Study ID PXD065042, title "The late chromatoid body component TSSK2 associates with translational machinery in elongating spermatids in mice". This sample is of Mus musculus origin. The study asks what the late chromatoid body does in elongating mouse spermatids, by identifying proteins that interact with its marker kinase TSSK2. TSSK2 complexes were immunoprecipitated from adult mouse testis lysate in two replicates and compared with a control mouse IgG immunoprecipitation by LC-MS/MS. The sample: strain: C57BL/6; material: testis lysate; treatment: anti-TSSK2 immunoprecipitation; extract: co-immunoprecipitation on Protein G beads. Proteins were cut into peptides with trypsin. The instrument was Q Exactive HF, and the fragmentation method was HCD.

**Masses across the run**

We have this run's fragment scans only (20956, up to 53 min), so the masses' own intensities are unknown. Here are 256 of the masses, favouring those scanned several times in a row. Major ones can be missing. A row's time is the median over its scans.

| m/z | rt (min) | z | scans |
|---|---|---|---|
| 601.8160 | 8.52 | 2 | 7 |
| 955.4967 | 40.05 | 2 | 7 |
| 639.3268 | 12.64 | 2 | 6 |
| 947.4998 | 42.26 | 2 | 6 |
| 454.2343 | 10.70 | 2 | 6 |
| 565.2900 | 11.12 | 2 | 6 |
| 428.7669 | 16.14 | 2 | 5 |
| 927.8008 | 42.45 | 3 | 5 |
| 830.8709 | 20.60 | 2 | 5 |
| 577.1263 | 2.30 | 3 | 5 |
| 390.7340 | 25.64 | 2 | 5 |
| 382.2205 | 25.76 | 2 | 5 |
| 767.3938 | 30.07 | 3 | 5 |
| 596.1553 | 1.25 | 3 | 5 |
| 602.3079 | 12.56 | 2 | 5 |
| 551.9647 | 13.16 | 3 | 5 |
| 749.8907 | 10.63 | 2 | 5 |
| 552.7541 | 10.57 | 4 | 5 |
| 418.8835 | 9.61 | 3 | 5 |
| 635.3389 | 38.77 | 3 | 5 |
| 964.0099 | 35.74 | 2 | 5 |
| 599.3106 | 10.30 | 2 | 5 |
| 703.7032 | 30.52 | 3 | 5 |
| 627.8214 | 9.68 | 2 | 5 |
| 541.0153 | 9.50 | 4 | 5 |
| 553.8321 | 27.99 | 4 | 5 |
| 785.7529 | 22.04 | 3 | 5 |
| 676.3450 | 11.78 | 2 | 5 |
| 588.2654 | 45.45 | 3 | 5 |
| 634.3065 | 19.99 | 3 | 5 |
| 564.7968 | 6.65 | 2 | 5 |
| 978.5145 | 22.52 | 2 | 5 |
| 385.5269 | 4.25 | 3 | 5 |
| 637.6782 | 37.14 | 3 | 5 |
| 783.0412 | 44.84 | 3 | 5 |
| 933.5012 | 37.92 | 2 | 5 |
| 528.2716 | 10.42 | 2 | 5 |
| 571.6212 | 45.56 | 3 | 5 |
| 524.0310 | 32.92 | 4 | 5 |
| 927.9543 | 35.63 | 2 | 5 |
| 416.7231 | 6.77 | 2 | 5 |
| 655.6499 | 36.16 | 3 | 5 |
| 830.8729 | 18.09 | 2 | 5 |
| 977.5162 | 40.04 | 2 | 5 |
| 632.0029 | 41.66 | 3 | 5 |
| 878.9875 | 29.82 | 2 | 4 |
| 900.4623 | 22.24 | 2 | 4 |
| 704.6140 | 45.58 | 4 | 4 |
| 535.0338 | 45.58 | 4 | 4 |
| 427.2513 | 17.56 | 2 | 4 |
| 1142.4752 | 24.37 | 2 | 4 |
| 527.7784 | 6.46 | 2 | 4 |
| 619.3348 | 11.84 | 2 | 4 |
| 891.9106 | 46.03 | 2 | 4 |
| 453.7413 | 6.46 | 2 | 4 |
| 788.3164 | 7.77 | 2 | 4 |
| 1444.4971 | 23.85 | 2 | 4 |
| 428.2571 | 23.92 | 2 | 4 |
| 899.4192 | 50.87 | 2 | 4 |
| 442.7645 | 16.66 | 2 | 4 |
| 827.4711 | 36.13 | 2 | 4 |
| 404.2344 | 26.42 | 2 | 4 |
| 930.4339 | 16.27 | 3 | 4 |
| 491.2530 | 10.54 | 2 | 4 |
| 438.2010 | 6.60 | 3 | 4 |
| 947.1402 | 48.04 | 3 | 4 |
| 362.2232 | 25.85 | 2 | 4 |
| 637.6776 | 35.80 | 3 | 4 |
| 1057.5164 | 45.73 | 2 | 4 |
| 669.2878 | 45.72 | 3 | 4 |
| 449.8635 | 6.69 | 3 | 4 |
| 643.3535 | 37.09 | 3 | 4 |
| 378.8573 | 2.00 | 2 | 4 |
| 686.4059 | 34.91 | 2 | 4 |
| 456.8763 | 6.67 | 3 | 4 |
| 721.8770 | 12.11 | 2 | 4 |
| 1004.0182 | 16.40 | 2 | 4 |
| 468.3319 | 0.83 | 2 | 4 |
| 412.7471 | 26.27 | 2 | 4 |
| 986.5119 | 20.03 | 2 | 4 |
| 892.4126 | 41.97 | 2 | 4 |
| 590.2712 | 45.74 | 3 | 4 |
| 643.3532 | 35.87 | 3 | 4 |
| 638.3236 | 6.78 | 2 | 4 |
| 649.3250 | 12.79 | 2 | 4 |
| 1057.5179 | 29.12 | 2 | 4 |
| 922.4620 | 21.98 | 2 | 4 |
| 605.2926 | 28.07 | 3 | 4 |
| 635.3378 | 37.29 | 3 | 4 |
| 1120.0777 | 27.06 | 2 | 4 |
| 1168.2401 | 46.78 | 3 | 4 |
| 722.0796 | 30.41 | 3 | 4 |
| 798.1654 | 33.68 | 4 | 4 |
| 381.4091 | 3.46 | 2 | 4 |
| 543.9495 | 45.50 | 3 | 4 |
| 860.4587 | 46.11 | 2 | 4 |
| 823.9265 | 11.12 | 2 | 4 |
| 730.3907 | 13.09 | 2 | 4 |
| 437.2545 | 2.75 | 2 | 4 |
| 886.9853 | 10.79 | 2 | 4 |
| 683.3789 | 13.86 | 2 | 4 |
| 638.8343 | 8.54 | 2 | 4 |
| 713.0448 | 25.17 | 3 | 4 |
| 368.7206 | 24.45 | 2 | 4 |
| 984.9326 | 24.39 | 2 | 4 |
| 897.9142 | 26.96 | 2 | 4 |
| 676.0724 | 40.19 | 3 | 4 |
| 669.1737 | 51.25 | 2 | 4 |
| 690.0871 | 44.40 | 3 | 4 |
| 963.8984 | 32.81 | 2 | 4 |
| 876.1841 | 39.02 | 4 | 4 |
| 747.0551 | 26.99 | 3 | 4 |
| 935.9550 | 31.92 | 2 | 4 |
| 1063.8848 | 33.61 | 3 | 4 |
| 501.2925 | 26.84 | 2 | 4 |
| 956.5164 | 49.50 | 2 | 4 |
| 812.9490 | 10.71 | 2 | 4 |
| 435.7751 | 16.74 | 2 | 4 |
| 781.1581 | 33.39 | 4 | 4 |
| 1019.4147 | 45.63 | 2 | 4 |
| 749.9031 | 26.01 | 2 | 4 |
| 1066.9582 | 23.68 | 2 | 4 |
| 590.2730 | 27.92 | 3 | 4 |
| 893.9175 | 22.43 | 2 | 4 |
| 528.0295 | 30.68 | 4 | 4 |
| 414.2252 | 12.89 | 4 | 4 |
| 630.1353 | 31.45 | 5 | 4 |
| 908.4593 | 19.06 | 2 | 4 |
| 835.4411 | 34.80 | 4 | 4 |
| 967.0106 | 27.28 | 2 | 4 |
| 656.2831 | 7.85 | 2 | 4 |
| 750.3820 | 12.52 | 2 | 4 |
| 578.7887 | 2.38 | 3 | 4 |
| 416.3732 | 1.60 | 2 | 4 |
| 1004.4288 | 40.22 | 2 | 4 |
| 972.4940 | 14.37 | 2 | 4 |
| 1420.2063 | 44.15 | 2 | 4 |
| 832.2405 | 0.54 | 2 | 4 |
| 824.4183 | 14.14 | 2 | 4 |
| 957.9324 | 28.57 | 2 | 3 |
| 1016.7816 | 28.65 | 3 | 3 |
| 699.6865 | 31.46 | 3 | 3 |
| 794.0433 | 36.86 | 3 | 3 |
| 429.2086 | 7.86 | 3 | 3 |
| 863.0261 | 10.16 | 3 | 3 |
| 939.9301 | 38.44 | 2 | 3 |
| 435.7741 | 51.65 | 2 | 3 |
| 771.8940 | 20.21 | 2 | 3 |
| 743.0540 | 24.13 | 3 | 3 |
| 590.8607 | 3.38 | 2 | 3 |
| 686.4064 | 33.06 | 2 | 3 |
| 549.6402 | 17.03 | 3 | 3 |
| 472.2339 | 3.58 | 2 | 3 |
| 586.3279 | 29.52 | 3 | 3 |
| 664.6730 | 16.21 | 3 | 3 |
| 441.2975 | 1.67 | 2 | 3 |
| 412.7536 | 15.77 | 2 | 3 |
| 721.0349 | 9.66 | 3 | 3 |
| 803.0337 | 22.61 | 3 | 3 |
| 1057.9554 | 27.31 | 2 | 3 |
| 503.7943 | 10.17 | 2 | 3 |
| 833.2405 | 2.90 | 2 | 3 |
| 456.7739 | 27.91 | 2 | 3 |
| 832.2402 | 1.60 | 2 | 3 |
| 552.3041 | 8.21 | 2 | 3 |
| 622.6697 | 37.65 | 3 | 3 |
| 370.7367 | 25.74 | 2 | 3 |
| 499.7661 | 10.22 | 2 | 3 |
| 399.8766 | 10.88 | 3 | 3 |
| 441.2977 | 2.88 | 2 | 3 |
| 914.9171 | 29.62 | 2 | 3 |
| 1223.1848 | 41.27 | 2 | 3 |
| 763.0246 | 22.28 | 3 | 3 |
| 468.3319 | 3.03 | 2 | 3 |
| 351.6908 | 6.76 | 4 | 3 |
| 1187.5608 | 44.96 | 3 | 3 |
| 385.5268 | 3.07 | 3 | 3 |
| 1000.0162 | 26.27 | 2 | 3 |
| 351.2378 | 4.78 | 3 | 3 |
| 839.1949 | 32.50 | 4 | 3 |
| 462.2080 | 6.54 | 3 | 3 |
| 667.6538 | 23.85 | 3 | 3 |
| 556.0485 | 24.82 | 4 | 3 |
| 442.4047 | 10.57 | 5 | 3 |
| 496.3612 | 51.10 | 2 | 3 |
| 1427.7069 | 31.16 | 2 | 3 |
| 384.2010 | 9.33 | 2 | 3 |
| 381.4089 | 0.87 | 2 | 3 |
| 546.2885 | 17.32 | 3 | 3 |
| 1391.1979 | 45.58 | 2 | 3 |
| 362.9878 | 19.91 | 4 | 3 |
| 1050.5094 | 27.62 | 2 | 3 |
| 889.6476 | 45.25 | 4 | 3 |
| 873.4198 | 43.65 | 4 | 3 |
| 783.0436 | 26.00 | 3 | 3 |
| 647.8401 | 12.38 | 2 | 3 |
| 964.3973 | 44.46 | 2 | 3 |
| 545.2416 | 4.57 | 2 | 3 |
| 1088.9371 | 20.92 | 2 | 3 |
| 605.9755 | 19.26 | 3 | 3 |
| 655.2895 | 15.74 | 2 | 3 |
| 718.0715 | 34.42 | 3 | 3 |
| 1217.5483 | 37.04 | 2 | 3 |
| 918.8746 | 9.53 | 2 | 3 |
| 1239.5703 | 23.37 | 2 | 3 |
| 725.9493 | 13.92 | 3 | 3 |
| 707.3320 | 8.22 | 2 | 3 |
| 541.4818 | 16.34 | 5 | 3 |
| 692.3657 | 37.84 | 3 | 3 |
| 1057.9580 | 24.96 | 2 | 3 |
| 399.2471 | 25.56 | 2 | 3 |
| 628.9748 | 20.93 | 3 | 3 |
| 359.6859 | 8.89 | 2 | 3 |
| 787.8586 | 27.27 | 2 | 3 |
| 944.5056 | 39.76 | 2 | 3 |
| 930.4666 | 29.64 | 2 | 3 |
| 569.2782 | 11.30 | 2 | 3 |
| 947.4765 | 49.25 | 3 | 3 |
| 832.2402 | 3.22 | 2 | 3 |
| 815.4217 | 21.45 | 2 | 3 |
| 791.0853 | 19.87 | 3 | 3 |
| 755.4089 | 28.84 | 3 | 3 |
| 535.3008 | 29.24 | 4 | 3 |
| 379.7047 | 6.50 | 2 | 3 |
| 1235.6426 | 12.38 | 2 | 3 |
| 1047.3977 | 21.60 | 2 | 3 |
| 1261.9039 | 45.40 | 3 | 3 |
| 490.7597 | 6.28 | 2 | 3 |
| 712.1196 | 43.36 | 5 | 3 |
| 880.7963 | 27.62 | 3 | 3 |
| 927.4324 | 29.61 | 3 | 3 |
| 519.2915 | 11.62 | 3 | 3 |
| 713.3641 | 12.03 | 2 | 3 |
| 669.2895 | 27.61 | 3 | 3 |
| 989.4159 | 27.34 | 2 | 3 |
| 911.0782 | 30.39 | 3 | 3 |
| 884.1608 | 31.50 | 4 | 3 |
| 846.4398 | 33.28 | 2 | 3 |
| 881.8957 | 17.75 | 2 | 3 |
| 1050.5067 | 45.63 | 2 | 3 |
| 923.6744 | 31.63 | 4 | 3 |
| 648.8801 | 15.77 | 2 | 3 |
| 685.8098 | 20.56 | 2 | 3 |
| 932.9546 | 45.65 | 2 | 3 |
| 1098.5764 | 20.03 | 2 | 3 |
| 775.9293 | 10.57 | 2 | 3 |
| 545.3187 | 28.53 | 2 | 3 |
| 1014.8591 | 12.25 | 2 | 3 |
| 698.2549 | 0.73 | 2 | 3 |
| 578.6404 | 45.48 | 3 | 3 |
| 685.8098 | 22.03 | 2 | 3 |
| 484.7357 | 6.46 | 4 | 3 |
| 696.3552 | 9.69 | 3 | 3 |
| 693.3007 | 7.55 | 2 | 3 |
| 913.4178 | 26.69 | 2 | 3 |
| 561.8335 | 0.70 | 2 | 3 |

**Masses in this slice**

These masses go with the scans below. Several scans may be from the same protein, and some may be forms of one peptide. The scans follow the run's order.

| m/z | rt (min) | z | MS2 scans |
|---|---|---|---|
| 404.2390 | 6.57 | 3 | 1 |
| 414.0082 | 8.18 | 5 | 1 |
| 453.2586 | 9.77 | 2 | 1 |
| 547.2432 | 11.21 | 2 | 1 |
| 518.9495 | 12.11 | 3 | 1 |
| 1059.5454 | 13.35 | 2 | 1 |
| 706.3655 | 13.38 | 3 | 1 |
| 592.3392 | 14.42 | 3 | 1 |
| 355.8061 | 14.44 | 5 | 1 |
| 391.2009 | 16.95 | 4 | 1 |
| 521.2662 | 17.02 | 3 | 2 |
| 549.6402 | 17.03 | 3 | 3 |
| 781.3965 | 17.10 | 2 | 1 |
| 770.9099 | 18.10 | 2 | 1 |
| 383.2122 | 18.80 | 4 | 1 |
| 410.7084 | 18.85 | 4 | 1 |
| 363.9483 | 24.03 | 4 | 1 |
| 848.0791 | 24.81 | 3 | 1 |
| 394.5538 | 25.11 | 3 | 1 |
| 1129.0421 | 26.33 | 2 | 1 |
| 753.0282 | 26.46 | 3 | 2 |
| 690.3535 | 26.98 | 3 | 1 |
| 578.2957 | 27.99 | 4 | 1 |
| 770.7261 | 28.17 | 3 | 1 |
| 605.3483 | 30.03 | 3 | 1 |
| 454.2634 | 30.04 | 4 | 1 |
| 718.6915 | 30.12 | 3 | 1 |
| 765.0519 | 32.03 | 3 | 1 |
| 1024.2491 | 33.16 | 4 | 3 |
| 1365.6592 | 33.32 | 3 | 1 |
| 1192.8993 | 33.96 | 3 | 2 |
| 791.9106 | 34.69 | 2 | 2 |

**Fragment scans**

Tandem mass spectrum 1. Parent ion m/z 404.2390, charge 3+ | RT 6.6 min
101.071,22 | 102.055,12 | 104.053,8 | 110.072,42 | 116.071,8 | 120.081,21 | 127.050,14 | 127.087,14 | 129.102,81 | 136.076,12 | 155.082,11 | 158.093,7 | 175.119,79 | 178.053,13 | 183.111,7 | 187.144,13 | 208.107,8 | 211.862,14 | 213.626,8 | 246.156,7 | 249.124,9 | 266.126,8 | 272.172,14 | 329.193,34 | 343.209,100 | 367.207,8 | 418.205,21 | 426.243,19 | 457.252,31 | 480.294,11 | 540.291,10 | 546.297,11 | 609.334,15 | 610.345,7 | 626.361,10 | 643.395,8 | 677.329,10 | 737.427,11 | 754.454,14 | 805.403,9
Sequence: QVRIEKNPAR
Reliability: almost certain
Source protein: Paraspeckle component 1 (Pspc1, Q8R326)
Fragment ions:
a1	101.071
immonium E	102.055
y1-NH3	158.093
y1	175.119
y2	246.156
y3	343.209
b3-NH3	367.207
b7-NH3++	426.243
y4	457.252
b4-NH3	480.294
b5-NH3	609.334
b5	626.361
b6-NH3	737.427
b6	754.454

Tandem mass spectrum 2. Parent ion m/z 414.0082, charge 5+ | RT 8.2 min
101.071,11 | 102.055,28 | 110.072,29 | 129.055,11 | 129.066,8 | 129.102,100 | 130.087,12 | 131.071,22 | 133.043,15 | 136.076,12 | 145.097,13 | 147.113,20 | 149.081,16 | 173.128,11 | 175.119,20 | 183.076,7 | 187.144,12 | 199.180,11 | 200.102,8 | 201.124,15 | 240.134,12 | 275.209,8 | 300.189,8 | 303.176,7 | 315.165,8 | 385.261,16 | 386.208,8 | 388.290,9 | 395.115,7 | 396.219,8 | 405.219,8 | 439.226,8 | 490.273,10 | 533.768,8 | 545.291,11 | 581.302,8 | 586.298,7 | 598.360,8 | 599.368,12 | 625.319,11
Sequence: AQKEQPC[Carbamidomethyl]NHDINNELKK
Reliability: highly likely
Source protein: Inactive peptidyl-prolyl cis-trans isomerase FKBP6 (Fkbp6, Q91XW8)
Fragment ions:
immonium Q	101.071
immonium E	102.055
immonium H	110.072
y1-H2O	129.102
y1-NH3	130.087
immonium C(cam)	133.043
y1	147.113
b2-NH3	183.076
b2	200.102
y2	275.209
y3	388.290
b4-H2O	439.226

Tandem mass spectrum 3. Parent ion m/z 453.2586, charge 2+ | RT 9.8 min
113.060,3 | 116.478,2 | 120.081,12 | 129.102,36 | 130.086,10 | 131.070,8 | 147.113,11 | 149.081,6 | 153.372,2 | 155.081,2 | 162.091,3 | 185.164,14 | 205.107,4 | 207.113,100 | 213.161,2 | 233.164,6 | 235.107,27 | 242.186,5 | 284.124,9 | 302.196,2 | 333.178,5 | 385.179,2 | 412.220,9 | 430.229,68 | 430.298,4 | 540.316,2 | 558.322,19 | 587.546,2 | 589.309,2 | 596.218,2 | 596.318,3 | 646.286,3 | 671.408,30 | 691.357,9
Sequence: SFLKPGEK
Reliability: almost certain
Source protein: Paraspeckle component 1 (Pspc1, Q8R326)
Fragment ions:
immonium F	120.081
y1-H2O	129.102
y1-NH3	130.086
y1	147.113
int PG	155.081
a2	207.113
b2	235.107
int LK	242.186
int PGE	284.124
y3	333.178
y4-H2O	412.220
y4	430.229
y5-H2O	540.316
y5	558.322
y6	671.408

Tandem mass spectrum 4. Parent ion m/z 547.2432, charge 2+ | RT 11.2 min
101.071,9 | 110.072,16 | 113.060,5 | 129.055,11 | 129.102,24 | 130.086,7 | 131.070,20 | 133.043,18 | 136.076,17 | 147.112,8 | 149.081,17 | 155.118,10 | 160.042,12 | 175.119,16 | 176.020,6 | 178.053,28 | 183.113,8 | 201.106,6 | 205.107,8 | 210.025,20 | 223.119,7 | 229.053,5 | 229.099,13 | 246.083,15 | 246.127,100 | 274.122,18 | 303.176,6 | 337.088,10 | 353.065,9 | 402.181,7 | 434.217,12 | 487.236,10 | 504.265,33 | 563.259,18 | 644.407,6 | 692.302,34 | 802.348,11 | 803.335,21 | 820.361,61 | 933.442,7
Sequence: C[Carbamidomethyl]LQEEMQR
Reliability: almost certain
Source protein: Coiled-coil domain-containing protein 91 (Ccdc91, Q9D8L5)
Fragment ions:
immonium Q	101.071
a1	133.043
y1	175.119
a2	246.127
b2	274.122
y2	303.176
b3	402.181
y3	434.217
y4	563.259
y5	692.302
y6-H2O	802.348
y6-NH3	803.335
y6	820.361
y7	933.442

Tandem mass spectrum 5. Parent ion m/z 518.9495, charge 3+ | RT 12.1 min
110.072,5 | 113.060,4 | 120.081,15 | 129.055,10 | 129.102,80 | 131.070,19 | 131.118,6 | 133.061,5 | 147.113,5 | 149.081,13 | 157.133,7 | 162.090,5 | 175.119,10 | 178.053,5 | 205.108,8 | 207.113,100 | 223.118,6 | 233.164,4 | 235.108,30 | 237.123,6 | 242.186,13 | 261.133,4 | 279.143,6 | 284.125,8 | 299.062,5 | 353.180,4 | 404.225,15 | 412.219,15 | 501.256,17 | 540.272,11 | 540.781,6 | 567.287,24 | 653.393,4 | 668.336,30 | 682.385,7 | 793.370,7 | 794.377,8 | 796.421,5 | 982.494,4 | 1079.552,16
Relative to scan 3, the neutral mass is about 649.32 Da heavier. Recurring here: scan 3's b2. Shifted by that mass: scan 3's y3 to 982.494 (y8 here), y4 to 1079.552 (y9 here).
Sequence: SFLKPGEKTYTQR
Reliability: almost certain
Source protein: Paraspeckle component 1 (Pspc1, Q8R326)
Fragment ions:
immonium F	120.081
y1	175.119
a2	207.113
b2	235.108
int LK	242.186
int PGE	284.125
y3	404.225
int KPGE	412.219
y9++	540.272
y4	567.287
y5	668.336
y8	982.494
y9	1079.552

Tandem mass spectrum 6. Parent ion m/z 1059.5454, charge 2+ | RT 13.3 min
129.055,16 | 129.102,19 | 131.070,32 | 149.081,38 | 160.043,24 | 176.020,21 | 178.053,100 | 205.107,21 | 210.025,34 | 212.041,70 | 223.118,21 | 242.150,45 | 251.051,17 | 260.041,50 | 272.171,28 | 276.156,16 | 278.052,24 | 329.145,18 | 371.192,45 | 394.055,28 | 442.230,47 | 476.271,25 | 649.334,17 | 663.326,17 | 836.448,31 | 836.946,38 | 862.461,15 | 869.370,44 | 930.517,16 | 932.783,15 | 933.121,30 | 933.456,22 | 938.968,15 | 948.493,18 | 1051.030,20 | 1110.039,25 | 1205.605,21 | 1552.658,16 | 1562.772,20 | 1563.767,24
Sequence: IQEALTQQSQEQKESLEK isolated at M+1
Reliability: highly likely
Source protein: Coiled-coil domain-containing protein 91 (Ccdc91, Q9D8L5)
Fragment ions:
y1-H2O	129.102
b2	242.150
y2	276.156
b3	371.192
b4	442.230
y4	476.271
y10	1205.605
y13	1562.772
y13 isotope	1563.767

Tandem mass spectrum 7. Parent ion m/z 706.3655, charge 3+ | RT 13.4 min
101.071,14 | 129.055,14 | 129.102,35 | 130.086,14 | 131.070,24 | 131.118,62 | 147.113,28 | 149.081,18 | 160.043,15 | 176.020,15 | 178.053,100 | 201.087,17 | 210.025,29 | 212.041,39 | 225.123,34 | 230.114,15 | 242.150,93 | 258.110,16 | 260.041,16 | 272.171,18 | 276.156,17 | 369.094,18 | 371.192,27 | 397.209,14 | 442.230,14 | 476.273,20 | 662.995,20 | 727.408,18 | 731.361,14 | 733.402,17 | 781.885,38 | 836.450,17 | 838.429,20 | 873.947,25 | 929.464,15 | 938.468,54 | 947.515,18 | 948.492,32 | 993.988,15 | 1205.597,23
Sequence: IQEALTQQSQEQKESLEK
Reliability: almost certain
Source protein: Coiled-coil domain-containing protein 91 (Ccdc91, Q9D8L5)
Fragment ions:
immonium Q	101.071
y1-H2O	129.102
y1-NH3	130.086
y1	147.113
int EA	201.087
b2-NH3	225.123
int TQ	230.114
b2	242.150
int QE	258.110
y2	276.156
b3	371.192
b4	442.230
y4	476.273
y12++	731.361
y6	733.402
y13++	781.885
y14++	838.429
y15++	873.947
y16-H2O++	929.464
y16++	938.468
y17-NH3++	993.988
y10	1205.597

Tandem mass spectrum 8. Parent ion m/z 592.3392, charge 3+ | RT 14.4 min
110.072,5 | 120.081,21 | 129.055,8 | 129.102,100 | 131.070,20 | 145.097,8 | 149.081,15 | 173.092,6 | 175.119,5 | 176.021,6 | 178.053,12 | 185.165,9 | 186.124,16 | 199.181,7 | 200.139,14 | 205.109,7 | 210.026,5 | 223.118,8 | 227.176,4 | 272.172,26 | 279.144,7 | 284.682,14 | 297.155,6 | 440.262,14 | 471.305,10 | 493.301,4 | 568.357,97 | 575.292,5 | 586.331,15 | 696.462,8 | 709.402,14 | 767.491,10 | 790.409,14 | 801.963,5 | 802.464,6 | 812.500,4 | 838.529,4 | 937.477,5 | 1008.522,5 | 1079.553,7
Sequence: ATGKGFVEFAAKPPARK
Reliability: almost certain
Source protein: Paraspeckle component 1 (Pspc1, Q8R326)
Fragment ions:
immonium F	120.081
y1-H2O	129.102
a2	145.097
b2	173.092
int GK	186.124
int AK	200.139
y5++	284.682
y4	471.305
y9++	493.301
y5	568.357
prec-H2O+++	586.331
y13++	709.402
y7	767.491
b8	790.409
y15++	801.963
y15++ isotope	802.464
y8	838.529
b9	937.477
b10	1008.522
b11	1079.553

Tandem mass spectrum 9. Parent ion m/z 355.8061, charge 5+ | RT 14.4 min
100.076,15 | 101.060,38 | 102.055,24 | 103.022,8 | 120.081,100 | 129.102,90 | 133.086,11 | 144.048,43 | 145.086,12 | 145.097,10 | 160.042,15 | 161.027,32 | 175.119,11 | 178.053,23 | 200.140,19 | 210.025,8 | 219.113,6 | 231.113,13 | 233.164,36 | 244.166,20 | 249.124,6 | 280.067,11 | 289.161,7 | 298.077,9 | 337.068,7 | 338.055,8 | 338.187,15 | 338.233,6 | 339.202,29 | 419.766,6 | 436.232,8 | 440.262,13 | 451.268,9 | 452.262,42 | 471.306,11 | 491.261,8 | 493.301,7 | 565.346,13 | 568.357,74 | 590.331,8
Same neutral mass as scan 8, in a different charge state and at about the same time. Recurring here: scan 8's y4, y5 and y9++.
Sequence: ATGKGFVEFAAKPPARK
Reliability: highly likely
Source protein: Paraspeckle component 1 (Pspc1, Q8R326)
Fragment ions:
immonium E	102.055
immonium F	120.081
y1-H2O	129.102
a2	145.097
y8++	419.766
y4	471.306
y9++	493.301
y5	568.357

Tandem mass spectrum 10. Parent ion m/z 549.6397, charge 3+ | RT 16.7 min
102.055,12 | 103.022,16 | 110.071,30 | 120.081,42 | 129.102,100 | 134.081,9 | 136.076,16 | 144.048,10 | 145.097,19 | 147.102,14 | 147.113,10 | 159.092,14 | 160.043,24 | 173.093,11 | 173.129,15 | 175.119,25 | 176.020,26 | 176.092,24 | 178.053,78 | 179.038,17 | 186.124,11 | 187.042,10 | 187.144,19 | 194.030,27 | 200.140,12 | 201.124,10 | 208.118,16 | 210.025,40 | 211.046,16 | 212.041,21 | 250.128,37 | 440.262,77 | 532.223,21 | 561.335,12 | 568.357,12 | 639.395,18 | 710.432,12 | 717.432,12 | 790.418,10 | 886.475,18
Compared with scan 8, this peptide measures about 128.10 Da lighter. Recurring here: scan 8's b2 and b8. Shifted by that mass: scan 8's y5 to 440.262 (y4 here), y7 to 639.395 (y6 here), y8 to 710.432 (y7 here).
Sequence: ATGKGFVEFAAKPPAR
Reliability: almost certain
Source protein: Paraspeckle component 1 (Pspc1, Q8R326)
Fragment ions:
immonium E	102.055
immonium F	120.081
a2	145.097
b2	173.093
y1	175.119
b5++	208.118
y4	440.262
y5	568.357
y6	639.395
y7	710.432
b8	790.418

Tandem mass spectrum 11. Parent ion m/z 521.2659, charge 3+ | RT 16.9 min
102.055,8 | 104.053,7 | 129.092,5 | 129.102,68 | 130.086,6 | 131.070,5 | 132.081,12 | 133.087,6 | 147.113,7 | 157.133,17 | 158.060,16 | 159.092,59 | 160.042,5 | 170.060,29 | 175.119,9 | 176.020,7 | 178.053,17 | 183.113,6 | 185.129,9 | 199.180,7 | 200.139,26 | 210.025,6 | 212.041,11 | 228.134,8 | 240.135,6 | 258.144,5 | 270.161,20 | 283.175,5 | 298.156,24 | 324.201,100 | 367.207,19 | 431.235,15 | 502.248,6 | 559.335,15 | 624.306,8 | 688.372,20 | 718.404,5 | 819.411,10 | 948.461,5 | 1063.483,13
Sequence: WKALDEMEKQQR
Reliability: almost certain
Source protein: Paraspeckle component 1 (Pspc1, Q8R326)
Fragment ions:
immonium E	102.055
immonium M	104.053
immonium W	159.092
y1	175.119
b2-NH3	298.156
y3	431.235
y4	559.335
y10++	624.306
y5	688.372
y6	819.411
y7	948.461
y8	1063.483

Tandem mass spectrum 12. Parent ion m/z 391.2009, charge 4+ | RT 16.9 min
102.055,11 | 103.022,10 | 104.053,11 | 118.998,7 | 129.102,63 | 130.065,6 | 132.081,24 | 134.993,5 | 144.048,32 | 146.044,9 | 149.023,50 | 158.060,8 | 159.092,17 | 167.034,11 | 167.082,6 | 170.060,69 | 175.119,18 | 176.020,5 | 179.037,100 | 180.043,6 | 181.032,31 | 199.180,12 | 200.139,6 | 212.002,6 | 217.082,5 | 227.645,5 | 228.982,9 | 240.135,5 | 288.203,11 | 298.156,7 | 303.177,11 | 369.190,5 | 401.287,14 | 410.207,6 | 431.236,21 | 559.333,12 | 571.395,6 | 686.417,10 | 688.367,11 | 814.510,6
Same neutral mass as scan 11, in a different charge state and at about the same time. Shared peaks include that scan's y1, y3, y4 and y5.
Sequence: WKALDEMEKQQR
Reliability: almost certain
Source protein: Paraspeckle component 1 (Pspc1, Q8R326)
Fragment ions:
immonium E	102.055
immonium M	104.053
immonium W	159.092
y1	175.119
b2-NH3	298.156
y2	303.177
b3-NH3	369.190
y6++	410.207
y3	431.236
y4	559.333
y5	688.367

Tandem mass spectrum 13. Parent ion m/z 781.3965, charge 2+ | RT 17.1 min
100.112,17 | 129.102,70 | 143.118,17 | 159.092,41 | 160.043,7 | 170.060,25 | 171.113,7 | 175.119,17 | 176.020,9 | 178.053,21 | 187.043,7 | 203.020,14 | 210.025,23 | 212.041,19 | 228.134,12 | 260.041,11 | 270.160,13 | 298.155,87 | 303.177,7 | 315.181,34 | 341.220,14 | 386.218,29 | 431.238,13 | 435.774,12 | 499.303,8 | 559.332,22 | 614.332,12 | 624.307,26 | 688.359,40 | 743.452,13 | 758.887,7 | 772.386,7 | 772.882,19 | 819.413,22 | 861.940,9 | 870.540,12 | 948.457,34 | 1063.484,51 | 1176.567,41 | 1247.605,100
The same neutral mass as scan 11, in a different charge state and at about the same time. Shared peaks include scan 11's y1, y3, y4, y6, y7, y8 and y10++.
Sequence: WKALDEMEKQQR
Reliability: almost certain
Source protein: Paraspeckle component 1 (Pspc1, Q8R326)
Fragment ions:
immonium W	159.092
y1	175.119
b2-NH3	298.155
y2	303.177
b2	315.181
b3	386.218
y3	431.238
b4	499.303
y4	559.332
b5	614.332
y10++	624.307
y11++	688.359
prec-H2O++	772.386
prec-NH3++	772.882
y6	819.413
y7	948.457
y8	1063.484
y9	1176.567
y10	1247.605

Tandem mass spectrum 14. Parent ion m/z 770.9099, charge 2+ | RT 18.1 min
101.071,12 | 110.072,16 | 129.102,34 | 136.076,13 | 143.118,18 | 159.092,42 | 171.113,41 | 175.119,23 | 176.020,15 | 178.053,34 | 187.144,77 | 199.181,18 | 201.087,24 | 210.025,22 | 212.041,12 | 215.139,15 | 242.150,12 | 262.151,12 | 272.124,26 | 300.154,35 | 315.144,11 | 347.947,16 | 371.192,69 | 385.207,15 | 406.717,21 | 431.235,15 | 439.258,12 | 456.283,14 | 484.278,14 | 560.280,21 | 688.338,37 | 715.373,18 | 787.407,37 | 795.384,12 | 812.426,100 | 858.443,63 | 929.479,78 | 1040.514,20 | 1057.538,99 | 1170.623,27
Sequence: VAEAIQAAVQEQQR
Reliability: almost certain
Source protein: Coiled-coil domain-containing protein 91 (Ccdc91, Q9D8L5)
Fragment ions:
immonium Q	101.071
a2	143.118
b2	171.113
y1	175.119
int AE	201.087
int IQ	242.150
int AEA	272.124
b3	300.154
b4	371.192
int AEAI	385.207
y3	431.235
a5	456.283
b5	484.278
y4	560.280
y5	688.338
y6	787.407
y7	858.443
y8	929.479
y9-NH3	1040.514
y9	1057.538
y10	1170.623

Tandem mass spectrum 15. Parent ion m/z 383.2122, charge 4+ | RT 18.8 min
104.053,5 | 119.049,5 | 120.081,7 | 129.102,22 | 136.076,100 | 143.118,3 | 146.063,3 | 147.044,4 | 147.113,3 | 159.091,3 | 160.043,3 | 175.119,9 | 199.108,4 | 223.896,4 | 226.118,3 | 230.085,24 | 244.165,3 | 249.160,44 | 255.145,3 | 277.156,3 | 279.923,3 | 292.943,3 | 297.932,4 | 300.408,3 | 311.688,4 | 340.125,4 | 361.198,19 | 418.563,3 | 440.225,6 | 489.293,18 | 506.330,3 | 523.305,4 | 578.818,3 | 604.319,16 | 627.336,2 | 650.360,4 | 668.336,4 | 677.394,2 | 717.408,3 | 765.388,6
Sequence: YIPERGPLDKWR
Reliability: almost certain
Source protein: Large ribosomal subunit protein uL16-like (Rpl10l, P86048)
Fragment ions:
immonium Y	136.076
immonium W	159.091
y1	175.119
a2	249.160
b2	277.156
y2	361.198
y10+++	418.563
int PERG	440.225
y3	489.293
y9++	578.818
y4	604.319
y10++	627.336
int PERGPL	650.360
y5	717.408

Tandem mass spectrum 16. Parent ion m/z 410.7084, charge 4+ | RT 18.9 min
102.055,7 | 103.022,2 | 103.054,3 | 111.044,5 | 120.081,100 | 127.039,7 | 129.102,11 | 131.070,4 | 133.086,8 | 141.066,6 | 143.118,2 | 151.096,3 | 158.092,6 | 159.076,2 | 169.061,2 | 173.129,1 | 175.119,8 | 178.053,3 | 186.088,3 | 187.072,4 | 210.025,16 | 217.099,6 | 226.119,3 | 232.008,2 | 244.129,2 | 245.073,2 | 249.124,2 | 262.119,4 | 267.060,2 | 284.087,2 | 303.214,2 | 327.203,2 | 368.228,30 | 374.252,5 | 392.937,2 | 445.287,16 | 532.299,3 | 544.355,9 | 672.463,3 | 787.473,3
Sequence: FNADEFEDKVAAKR
Reliability: almost certain
Source protein: Large ribosomal subunit protein uL16-like (Rpl10l, P86048)
Fragment ions:
immonium E	102.055
immonium F	120.081
y1-NH3	158.092
int AD-CO	159.076
y1	175.119
int NA	186.088
int AD	187.072
int DK	244.129
b2	262.119
y2	303.214
y3	374.252
y4	445.287
y9++	532.299
y5	544.355
y7	787.473

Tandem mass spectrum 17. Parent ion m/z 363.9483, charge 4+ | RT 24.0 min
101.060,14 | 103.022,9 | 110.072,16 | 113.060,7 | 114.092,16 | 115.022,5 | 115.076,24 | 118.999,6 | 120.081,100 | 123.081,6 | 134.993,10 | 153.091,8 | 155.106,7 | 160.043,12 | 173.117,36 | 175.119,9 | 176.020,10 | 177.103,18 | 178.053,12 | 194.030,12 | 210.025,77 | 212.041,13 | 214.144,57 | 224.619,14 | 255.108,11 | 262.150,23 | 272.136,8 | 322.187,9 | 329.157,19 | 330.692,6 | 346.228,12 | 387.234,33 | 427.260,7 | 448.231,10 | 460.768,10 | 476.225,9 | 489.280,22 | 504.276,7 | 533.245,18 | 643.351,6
Sequence: DRGFGFIRLESR
Reliability: almost certain
Source protein: Paraspeckle component 1 (Pspc1, Q8R326)
Fragment ions:
immonium F	120.081
y1	175.119
b2-NH3	255.108
y2	262.150
b2	272.136
b3	329.157
y5++	330.692
y6++	387.234
a4	448.231
y7++	460.768
b4	476.225
y8++	489.280
y4	504.276
b5	533.245
y5-NH3	643.351

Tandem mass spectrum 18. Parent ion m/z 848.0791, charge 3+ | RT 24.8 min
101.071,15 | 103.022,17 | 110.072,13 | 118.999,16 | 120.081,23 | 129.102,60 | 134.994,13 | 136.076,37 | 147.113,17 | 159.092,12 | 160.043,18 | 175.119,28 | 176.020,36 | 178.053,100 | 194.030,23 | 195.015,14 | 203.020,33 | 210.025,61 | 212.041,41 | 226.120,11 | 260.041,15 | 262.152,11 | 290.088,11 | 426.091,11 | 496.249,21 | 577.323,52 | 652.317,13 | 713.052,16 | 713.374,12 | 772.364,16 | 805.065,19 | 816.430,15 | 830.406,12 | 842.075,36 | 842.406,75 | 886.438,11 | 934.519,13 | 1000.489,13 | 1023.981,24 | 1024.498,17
Sequence: EREQPPRFAQPGTFEFEYASR
Reliability: highly likely
Source protein: Paraspeckle component 1 (Pspc1, Q8R326)
Fragment ions:
immonium Q	101.071
immonium F	120.081
immonium Y	136.076
y1	175.119
y2	262.152
y4	496.249
y6	772.364
y20+++	805.065
prec-H2O+++	842.075
prec-NH3+++	842.406
y17++	1000.489
b17++	1023.981

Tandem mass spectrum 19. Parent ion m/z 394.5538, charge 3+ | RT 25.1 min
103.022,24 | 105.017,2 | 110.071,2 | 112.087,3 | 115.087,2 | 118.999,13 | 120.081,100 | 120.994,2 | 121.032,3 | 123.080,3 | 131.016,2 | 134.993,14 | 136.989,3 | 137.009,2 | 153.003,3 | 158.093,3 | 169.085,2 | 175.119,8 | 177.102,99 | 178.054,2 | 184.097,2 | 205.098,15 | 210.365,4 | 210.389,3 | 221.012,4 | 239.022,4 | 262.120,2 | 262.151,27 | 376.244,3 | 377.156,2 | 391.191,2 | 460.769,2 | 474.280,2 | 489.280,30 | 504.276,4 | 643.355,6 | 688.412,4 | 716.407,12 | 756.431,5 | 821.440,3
Against scan 17, this peptide measures about 271.12 Da lighter. Recurring here: scan 17's y1, y2, y4, y7++ and y8++. Moved by the same mass: scan 17's b4 to 205.098 (b2 here), b5 to 262.120 (b3 here).
Sequence: GFGFIRLESR
Reliability: almost certain
Source protein: Paraspeckle component 1 (Pspc1, Q8R326)
Fragment ions:
immonium R-NH3	112.087
immonium F	120.081
y1-NH3	158.093
y1	175.119
a2	177.102
b2	205.098
b3	262.120
y2	262.151
y3	391.191
y7++	460.769
int GFIR	474.280
y8++	489.280
y4	504.276
y5-NH3	643.355
y6-NH3	756.431

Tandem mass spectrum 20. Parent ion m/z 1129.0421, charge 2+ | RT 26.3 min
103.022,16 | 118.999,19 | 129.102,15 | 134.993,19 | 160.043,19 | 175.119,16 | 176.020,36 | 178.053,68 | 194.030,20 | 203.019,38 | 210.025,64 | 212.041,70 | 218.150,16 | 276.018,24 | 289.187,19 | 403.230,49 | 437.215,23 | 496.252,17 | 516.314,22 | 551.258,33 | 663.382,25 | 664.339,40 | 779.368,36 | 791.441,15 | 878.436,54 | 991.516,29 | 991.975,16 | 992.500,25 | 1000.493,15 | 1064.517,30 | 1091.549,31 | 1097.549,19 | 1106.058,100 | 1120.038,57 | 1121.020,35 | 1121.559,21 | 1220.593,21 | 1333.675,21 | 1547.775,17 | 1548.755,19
Relative to scan 18, the neutral mass is about 285.15 Da lighter. Recurring here: that scan's y1, y4 and y17++.
Sequence: EQPPRFAQPGTFEFEYASR
Reliability: about even
Source protein: Paraspeckle component 1 (Pspc1, Q8R326), if the peptide is right
Fragment ions:
y1	175.119
y4	496.252
y17-NH3++	991.975
y17++	1000.493
y18++	1064.517
prec-H2O++	1120.038

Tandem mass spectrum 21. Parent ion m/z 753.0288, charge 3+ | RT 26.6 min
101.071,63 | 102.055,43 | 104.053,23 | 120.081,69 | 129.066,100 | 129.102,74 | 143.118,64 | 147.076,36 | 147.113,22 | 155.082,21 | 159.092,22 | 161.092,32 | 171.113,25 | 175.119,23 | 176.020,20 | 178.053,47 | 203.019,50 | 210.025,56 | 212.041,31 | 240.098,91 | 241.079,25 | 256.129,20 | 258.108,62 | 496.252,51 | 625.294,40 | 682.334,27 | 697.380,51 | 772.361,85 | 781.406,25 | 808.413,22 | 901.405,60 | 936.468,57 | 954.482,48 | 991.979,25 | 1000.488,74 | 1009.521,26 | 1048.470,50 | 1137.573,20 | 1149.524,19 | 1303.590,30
Relative to scan 18, the neutral mass is about 285.15 Da lighter. Shared peaks include scan 18's y1, y4, y6 and y17++.
Sequence: EQPPRFAQPGTFEFEYASR
Reliability: almost certain
Source protein: Paraspeckle component 1 (Pspc1, Q8R326)
Fragment ions:
immonium Q	101.071
a1	102.055
immonium F	120.081
int PG	155.082
y1	175.119
b2-H2O	240.098
b2-NH3	241.079
int PGT	256.129
b2	258.108
y4	496.252
y5	625.294
int PPRFAQ	697.380
y6	772.361
b7-H2O	808.413
y7	901.405
b8-H2O	936.468
b8	954.482
y17-NH3++	991.979
y17++	1000.488
y8	1048.470
y9	1149.524
y11	1303.590

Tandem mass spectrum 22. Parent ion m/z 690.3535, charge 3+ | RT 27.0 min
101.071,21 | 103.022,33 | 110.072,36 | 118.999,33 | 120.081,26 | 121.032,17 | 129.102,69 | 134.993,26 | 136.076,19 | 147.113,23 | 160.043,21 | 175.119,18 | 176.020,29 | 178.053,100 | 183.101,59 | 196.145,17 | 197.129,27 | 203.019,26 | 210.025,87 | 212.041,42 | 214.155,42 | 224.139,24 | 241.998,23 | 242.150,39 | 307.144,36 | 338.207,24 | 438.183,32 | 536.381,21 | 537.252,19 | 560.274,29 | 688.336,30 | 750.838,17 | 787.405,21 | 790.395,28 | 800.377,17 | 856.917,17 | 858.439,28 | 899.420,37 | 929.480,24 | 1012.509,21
Relative to scan 14, this peptide measures about 528.23 Da heavier. The peaks in common include scan 14's y1, y4, y5, y6, y7 and y8. Moved by the same mass: that scan's b4 to 899.420 (b8 here), b5 to 1012.509 (b9 here).
Sequence: DQERVAEAIQAAVQEQQR
Reliability: highly likely
Source protein: Coiled-coil domain-containing protein 91 (Ccdc91, Q9D8L5)
Fragment ions:
immonium Q	101.071
y1	175.119
y4	560.274
y5	688.336
y6	787.405
y7	858.439
b8	899.420
y8	929.480
b9	1012.509

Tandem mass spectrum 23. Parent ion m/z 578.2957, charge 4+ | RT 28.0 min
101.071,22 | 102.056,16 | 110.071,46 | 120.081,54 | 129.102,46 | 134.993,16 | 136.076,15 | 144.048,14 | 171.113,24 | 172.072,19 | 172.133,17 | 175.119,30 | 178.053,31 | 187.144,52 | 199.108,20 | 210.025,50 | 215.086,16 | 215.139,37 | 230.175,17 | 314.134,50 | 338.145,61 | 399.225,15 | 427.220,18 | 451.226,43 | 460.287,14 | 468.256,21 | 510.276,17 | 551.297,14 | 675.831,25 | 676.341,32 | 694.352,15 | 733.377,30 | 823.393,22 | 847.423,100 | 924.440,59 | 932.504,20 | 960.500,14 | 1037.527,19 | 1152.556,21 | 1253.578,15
Sequence: C[Carbamidomethyl]RLFVGNLPTDITEEDFKR
Reliability: almost certain
Source protein: Paraspeckle component 1 (Pspc1, Q8R326)
Fragment ions:
immonium E	102.056
immonium F	120.081
y1	175.119
int PTD	314.134
int LPTD	427.220
y11++	675.831
y5-H2O	676.341
y5	694.352
b6	733.377
y6	823.393
b7	847.423
y7	924.440
b8	960.500
y8	1037.527
y9	1152.556

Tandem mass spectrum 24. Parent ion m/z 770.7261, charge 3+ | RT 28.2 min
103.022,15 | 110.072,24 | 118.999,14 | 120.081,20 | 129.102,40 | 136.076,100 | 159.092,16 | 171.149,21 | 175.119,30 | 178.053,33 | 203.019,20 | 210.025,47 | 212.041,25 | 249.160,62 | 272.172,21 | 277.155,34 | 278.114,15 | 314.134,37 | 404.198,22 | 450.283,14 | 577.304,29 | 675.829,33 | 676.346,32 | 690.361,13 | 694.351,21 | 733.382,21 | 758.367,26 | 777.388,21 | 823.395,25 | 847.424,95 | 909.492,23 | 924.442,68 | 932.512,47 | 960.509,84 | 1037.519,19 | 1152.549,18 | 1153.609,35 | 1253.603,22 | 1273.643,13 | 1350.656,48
The same neutral mass as scan 23, in a different charge state and at about the same time. Shared peaks include that scan's b8, y1, y5, y6, y7, y8, y9 and y11++.
Sequence: C[Carbamidomethyl]RLFVGNLPTDITEEDFKR
Reliability: almost certain
Source protein: Paraspeckle component 1 (Pspc1, Q8R326)
Fragment ions:
immonium F	120.081
y1	175.119
int PTD	314.134
y3	450.283
y11++	675.829
y5	694.351
b6	733.382
y6	823.395
b7	847.424
y7	924.442
a8	932.512
b8	960.509
y8	1037.519
y9	1152.549
y10	1253.603
b11	1273.643
y11	1350.656

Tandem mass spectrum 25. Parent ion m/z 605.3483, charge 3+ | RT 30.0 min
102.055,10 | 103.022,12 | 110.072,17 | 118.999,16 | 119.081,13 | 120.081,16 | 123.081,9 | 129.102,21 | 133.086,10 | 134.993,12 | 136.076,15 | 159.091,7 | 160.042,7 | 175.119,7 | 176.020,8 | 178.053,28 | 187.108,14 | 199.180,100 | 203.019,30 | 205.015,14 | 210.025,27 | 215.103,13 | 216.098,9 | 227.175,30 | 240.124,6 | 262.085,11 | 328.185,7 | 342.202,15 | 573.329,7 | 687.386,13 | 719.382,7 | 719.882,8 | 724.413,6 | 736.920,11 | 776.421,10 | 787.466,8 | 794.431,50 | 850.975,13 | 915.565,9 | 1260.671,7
Sequence: LLDVLDTEKELLREK
Reliability: almost certain
Source protein: Coiled-coil domain-containing protein 91 (Ccdc91, Q9D8L5)
Fragment ions:
immonium E	102.055
y1-H2O	129.102
int DV-CO	187.108
a2	199.180
int DV	215.103
b2	227.175
int LDV	328.185
b3	342.202
y9++	573.329
y11++	687.386
y12++	736.920
y6	787.466
y13++	794.431
y14++	850.975
y7	915.565
y10	1260.671

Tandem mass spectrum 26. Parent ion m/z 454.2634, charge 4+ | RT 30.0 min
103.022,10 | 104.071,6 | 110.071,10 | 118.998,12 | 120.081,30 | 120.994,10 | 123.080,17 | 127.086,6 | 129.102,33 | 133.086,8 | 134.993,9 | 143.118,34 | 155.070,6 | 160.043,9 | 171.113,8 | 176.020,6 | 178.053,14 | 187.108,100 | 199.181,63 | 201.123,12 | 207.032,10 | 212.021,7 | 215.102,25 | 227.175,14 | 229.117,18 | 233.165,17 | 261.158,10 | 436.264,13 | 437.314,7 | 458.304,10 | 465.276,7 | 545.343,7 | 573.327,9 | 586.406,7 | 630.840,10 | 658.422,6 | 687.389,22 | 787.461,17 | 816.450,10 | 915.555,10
The same neutral mass as scan 25, in a different charge state and at about the same time. Shared peaks include scan 25's b2, y6, y7, y9++ and y11++.
Sequence: LLDVLDTEKELLREK
Reliability: almost certain
Source protein: Coiled-coil domain-containing protein 91 (Ccdc91, Q9D8L5)
Fragment ions:
y1-H2O	129.102
a2	199.181
b2	227.175
y4	545.343
y9++	573.327
y10++	630.840
y5	658.422
y11++	687.389
y6	787.461
y7	915.555

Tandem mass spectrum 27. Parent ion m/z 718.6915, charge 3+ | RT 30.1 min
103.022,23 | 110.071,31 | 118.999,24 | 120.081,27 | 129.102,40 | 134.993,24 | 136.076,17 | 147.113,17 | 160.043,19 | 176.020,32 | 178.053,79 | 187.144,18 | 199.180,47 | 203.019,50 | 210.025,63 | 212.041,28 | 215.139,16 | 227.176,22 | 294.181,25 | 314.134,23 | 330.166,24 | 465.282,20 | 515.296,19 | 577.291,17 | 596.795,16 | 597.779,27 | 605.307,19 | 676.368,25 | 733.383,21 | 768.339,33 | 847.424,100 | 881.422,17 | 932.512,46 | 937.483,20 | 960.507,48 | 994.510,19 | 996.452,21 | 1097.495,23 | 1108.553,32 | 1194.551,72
Compared with scan 23, this peptide measures about 156.10 Da lighter. Recurring here: scan 23's b6, b7 and b8. Moved by the same mass, divided by the ion's charge: that scan's y7 to 768.339 (y6 here), y8 to 881.422 (y7 here), y9 to 996.452 (y8 here), y11++ to 597.779 (y10++ here).
Sequence: C[Carbamidomethyl]RLFVGNLPTDITEEDFK
Reliability: almost certain
Source protein: Paraspeckle component 1 (Pspc1, Q8R326)
Fragment ions:
immonium F	120.081
y1-H2O	129.102
y1	147.113
y2	294.181
int PTD	314.134
b5-NH3++	330.166
b4	577.291
y10++	597.779
b6	733.383
y6	768.339
b7	847.424
y7	881.422
a8	932.512
b8	960.507
y8	996.452
y9	1097.495
y10	1194.551

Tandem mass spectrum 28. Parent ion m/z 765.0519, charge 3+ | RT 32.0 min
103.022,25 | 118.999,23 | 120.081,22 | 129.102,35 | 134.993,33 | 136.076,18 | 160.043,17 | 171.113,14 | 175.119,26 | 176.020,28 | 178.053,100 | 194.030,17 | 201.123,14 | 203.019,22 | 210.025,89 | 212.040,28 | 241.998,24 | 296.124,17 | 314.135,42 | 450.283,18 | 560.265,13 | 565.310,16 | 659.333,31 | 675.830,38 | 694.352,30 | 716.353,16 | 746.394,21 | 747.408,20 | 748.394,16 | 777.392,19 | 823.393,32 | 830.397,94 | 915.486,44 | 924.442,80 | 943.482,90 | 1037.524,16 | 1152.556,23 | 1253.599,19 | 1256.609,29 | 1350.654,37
Against scan 23, the neutral mass is about 17.02 Da lighter. The peaks in common include scan 23's y1, y5, y6, y7, y8, y9 and y11++. Moved by the same mass: scan 23's b6 to 716.353, b7 to 830.397, b8 to 943.482.
Sequence: C[Pyro-carbamidomethyl]RLFVGNLPTDITEEDFKR
Reliability: more likely than not
Source protein: Paraspeckle component 1 (Pspc1, Q8R326), if the peptide is right
Fragment ions:
immonium F	120.081
y1	175.119
int PTD-H2O	296.124
int PTD	314.135
y3	450.283
b4	560.265
y4	565.310
b5	659.333
y11++	675.830
y5	694.352
b6	716.353
y6	823.393
b7	830.397
a8	915.486
y7	924.442
b8	943.482
y8	1037.524
y9	1152.556
y10	1253.599
b11	1256.609
y11	1350.654

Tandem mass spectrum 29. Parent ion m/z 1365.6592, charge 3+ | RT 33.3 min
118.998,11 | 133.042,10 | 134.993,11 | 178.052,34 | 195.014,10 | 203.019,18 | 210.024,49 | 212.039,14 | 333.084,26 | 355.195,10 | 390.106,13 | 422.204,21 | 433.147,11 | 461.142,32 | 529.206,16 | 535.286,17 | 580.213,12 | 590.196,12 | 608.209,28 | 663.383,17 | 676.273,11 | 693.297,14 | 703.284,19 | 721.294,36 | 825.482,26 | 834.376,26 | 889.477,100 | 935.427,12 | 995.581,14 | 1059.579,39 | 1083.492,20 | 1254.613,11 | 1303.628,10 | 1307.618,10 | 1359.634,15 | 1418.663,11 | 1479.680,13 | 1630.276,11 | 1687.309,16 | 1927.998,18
Sequence: C[Carbamidomethyl]GDGAFLLTTTPRPVIVEPMEQFDDEDGLPEKLM[Oxidation]QK isolated at M+2
Reliability: highly likely
Source protein: Paraspeckle component 1 (Pspc1, Q8R326)
Fragment ions:
a1	133.042
b3	333.084
int PEK	355.195
b4	390.106
y3	422.204
a5	433.147
b5	461.142
y4	535.286
a6	580.213
b6-H2O	590.196
b6	608.209
y5	663.383
a7	693.297
b7-H2O	703.284
b7	721.294
y7-CH4SO	825.482
b8	834.376
y7	889.477
b9	935.427
y9-CH4SO	995.581
y9	1059.579
y18++	1083.492
y22++	1303.628
y12	1418.663
y28++	1630.276
b18	1927.998

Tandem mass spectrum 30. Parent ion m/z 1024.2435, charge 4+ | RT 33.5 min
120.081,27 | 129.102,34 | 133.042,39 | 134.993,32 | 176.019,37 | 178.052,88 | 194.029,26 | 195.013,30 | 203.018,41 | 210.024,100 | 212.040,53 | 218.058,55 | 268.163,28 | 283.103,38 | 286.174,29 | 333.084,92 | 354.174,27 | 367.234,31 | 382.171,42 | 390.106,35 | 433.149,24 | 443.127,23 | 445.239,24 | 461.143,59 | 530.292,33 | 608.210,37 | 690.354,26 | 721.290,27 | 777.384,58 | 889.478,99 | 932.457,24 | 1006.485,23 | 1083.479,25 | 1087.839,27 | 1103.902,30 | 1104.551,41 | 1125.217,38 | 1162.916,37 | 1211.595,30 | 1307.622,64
Sequence: C[Carbamidomethyl]GDGAFLLTTTPRPVIVEPMEQFDDEDGLPEKLM[Oxidation]QK isolated at M+1
Reliability: less likely
Could also be: C[Carbamidomethyl]GDGAFLLTTTPR[Deamidated]PVIVEPMEQFDDEDGLPEKLM[Oxidation]QK (less likely)
Source protein: Paraspeckle component 1 (Pspc1, Q8R326), if the peptide is right
Fragment ions under the best match:
immonium F	120.081
y1-H2O	129.102
a1	133.042
b2	218.058
int GLP	268.163
b3	333.084
b4	390.106
a5	433.149
b5-H2O	443.127
y7++	445.239
b5	461.143
y9++	530.292
b6	608.210
b7	721.290
y7	889.478
y18++	1083.479
y31+++	1211.595

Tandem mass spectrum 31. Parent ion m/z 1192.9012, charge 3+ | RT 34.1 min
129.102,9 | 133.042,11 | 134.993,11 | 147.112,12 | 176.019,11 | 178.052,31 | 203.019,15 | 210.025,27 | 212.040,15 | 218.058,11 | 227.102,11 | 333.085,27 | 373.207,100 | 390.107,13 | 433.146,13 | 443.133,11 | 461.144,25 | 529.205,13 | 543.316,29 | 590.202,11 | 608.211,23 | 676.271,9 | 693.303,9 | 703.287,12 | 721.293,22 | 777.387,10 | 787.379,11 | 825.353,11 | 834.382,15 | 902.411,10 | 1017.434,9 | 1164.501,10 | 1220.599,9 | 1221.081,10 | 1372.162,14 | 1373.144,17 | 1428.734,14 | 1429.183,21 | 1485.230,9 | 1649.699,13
Sequence: C[Carbamidomethyl]GDGAFLLTTTPRPVIVEPMEQFDDEDGLPEK
Reliability: almost certain
Source protein: Paraspeckle component 1 (Pspc1, Q8R326)
Fragment ions:
y1-H2O	129.102
a1	133.042
y1	147.112
b2	218.058
int EP	227.102
b3	333.085
y3	373.207
b4	390.107
a5	433.146
b5-H2O	443.133
b5	461.144
y5	543.316
b6-H2O	590.202
b6	608.211
a7	693.303
b7-H2O	703.287
b7	721.293
y7	787.379
y14++	825.353
b8	834.382
y8	902.411
y9	1017.434
y10	1164.501
y21++	1220.599
y24++	1372.162
y26++	1485.230
y14	1649.699

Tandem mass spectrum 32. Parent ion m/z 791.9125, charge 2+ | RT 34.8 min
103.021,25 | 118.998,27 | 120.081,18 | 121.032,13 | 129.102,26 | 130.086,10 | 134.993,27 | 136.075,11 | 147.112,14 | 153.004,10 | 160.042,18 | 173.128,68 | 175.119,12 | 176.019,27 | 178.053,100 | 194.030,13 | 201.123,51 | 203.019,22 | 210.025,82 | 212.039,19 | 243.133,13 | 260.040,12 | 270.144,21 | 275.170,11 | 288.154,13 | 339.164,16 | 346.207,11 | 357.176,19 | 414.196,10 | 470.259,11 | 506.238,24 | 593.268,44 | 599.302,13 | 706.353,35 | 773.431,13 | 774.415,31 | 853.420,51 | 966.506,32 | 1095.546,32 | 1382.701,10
Sequence: SLSSLELFLSC[Carbamidomethyl]AQK
Reliability: almost certain
Source protein: Coiled-coil domain-containing protein 91 (Ccdc91, Q9D8L5)
Fragment ions:
immonium F	120.081
y1-H2O	129.102
y1-NH3	130.086
y1	147.112
a2	173.128
b2	201.123
int LE	243.133
b3-H2O	270.144
y2	275.170
b3	288.154
y3	346.207
b4-H2O	357.176
b5-H2O	470.259
y4	506.238
y5	593.268
b6-H2O	599.302
y6	706.353
y7	853.420
y8	966.506
y9	1095.546
y12	1382.701

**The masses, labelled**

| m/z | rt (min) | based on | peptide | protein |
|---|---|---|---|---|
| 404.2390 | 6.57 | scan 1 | QVRIEKNPAR | Pspc1 |
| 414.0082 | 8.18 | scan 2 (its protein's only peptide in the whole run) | AQKEQPC[Carbamidomethyl]NHDINNELKK | Fkbp6 (rests on one peptide) |
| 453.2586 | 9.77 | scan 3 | SFLKPGEK | Pspc1 |
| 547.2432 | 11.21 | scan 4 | C[Carbamidomethyl]LQEEMQR | Ccdc91 |
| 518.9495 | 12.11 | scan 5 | SFLKPGEKTYTQR | Pspc1 |
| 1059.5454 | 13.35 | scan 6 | IQEALTQQSQEQKESLEK isolated at M+1 | Ccdc91 |
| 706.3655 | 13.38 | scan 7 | IQEALTQQSQEQKESLEK | Ccdc91 |
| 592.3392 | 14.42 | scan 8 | ATGKGFVEFAAKPPARK | Pspc1 |
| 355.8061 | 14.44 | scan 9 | ATGKGFVEFAAKPPARK | Pspc1 |
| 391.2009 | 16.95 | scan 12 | WKALDEMEKQQR | Pspc1 |
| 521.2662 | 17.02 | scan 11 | WKALDEMEKQQR | Pspc1 |
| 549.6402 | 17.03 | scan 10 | ATGKGFVEFAAKPPAR | Pspc1 |
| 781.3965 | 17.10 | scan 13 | WKALDEMEKQQR | Pspc1 |
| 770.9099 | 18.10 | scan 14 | VAEAIQAAVQEQQR | Ccdc91 |
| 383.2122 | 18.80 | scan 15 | YIPERGPLDKWR | Rpl10l |
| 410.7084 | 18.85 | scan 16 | FNADEFEDKVAAKR | Rpl10l |
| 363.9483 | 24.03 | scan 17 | DRGFGFIRLESR | Pspc1 |
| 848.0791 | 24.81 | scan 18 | EREQPPRFAQPGTFEFEYASR | Pspc1 |
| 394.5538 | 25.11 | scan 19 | GFGFIRLESR | Pspc1 |
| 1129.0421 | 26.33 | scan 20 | EQPPRFAQPGTFEFEYASR (uncertain) | Pspc1, if the peptide is right |
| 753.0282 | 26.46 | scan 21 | EQPPRFAQPGTFEFEYASR | Pspc1 |
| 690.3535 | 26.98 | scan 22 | DQERVAEAIQAAVQEQQR | Ccdc91 |
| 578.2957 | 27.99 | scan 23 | C[Carbamidomethyl]RLFVGNLPTDITEEDFKR | Pspc1 |
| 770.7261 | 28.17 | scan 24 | C[Carbamidomethyl]RLFVGNLPTDITEEDFKR | Pspc1 |
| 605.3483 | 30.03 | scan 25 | LLDVLDTEKELLREK | Ccdc91 |
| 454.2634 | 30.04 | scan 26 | LLDVLDTEKELLREK | Ccdc91 |
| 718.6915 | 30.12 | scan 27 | C[Carbamidomethyl]RLFVGNLPTDITEEDFK | Pspc1 |
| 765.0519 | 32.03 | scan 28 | C[Pyro-carbamidomethyl]RLFVGNLPTDITEEDFKR (uncertain) | Pspc1, if the peptide is right |
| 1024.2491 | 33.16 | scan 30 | C[Carbamidomethyl]GDGAFLLTTTPRPVIVEPMEQFDDEDGLPEKLM[Oxidation]QK isolated at M+1 (only a guess) | Pspc1, if the peptide is right |
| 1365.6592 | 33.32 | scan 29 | C[Carbamidomethyl]GDGAFLLTTTPRPVIVEPMEQFDDEDGLPEKLM[Oxidation]QK isolated at M+2 | Pspc1 |
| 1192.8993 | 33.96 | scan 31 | C[Carbamidomethyl]GDGAFLLTTTPRPVIVEPMEQFDDEDGLPEK | Pspc1 |
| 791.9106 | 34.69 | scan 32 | SLSSLELFLSC[Carbamidomethyl]AQK | Ccdc91 |

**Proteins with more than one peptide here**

- Scans 1, 3, 5, 8, 9, 10, 11, 12, 13, 17, 18, 19, 21, 23, 24, 27, 29 and 31: 14 peptides of Paraspeckle component 1 (Pspc1, Q8R326). These scans cover residues 9-18, 68-99, 115-126, 194-210, 215-250 and 257-289 of its 523 residues. Scans 20, 28 and 30 may belong here too.
- Scans 4, 6, 7, 14, 22, 25, 26 and 32: 6 peptides of Coiled-coil domain-containing protein 91 (Ccdc91, Q9D8L5). These scans cover residues 259-299, 348-365 and 415-428 of its 442 residues.
- Scans 15 and 16: 2 peptides of Large ribosomal subunit protein uL16-like (Rpl10l, P86048). These scans cover residues 176-189 and 199-210 of its 214 residues.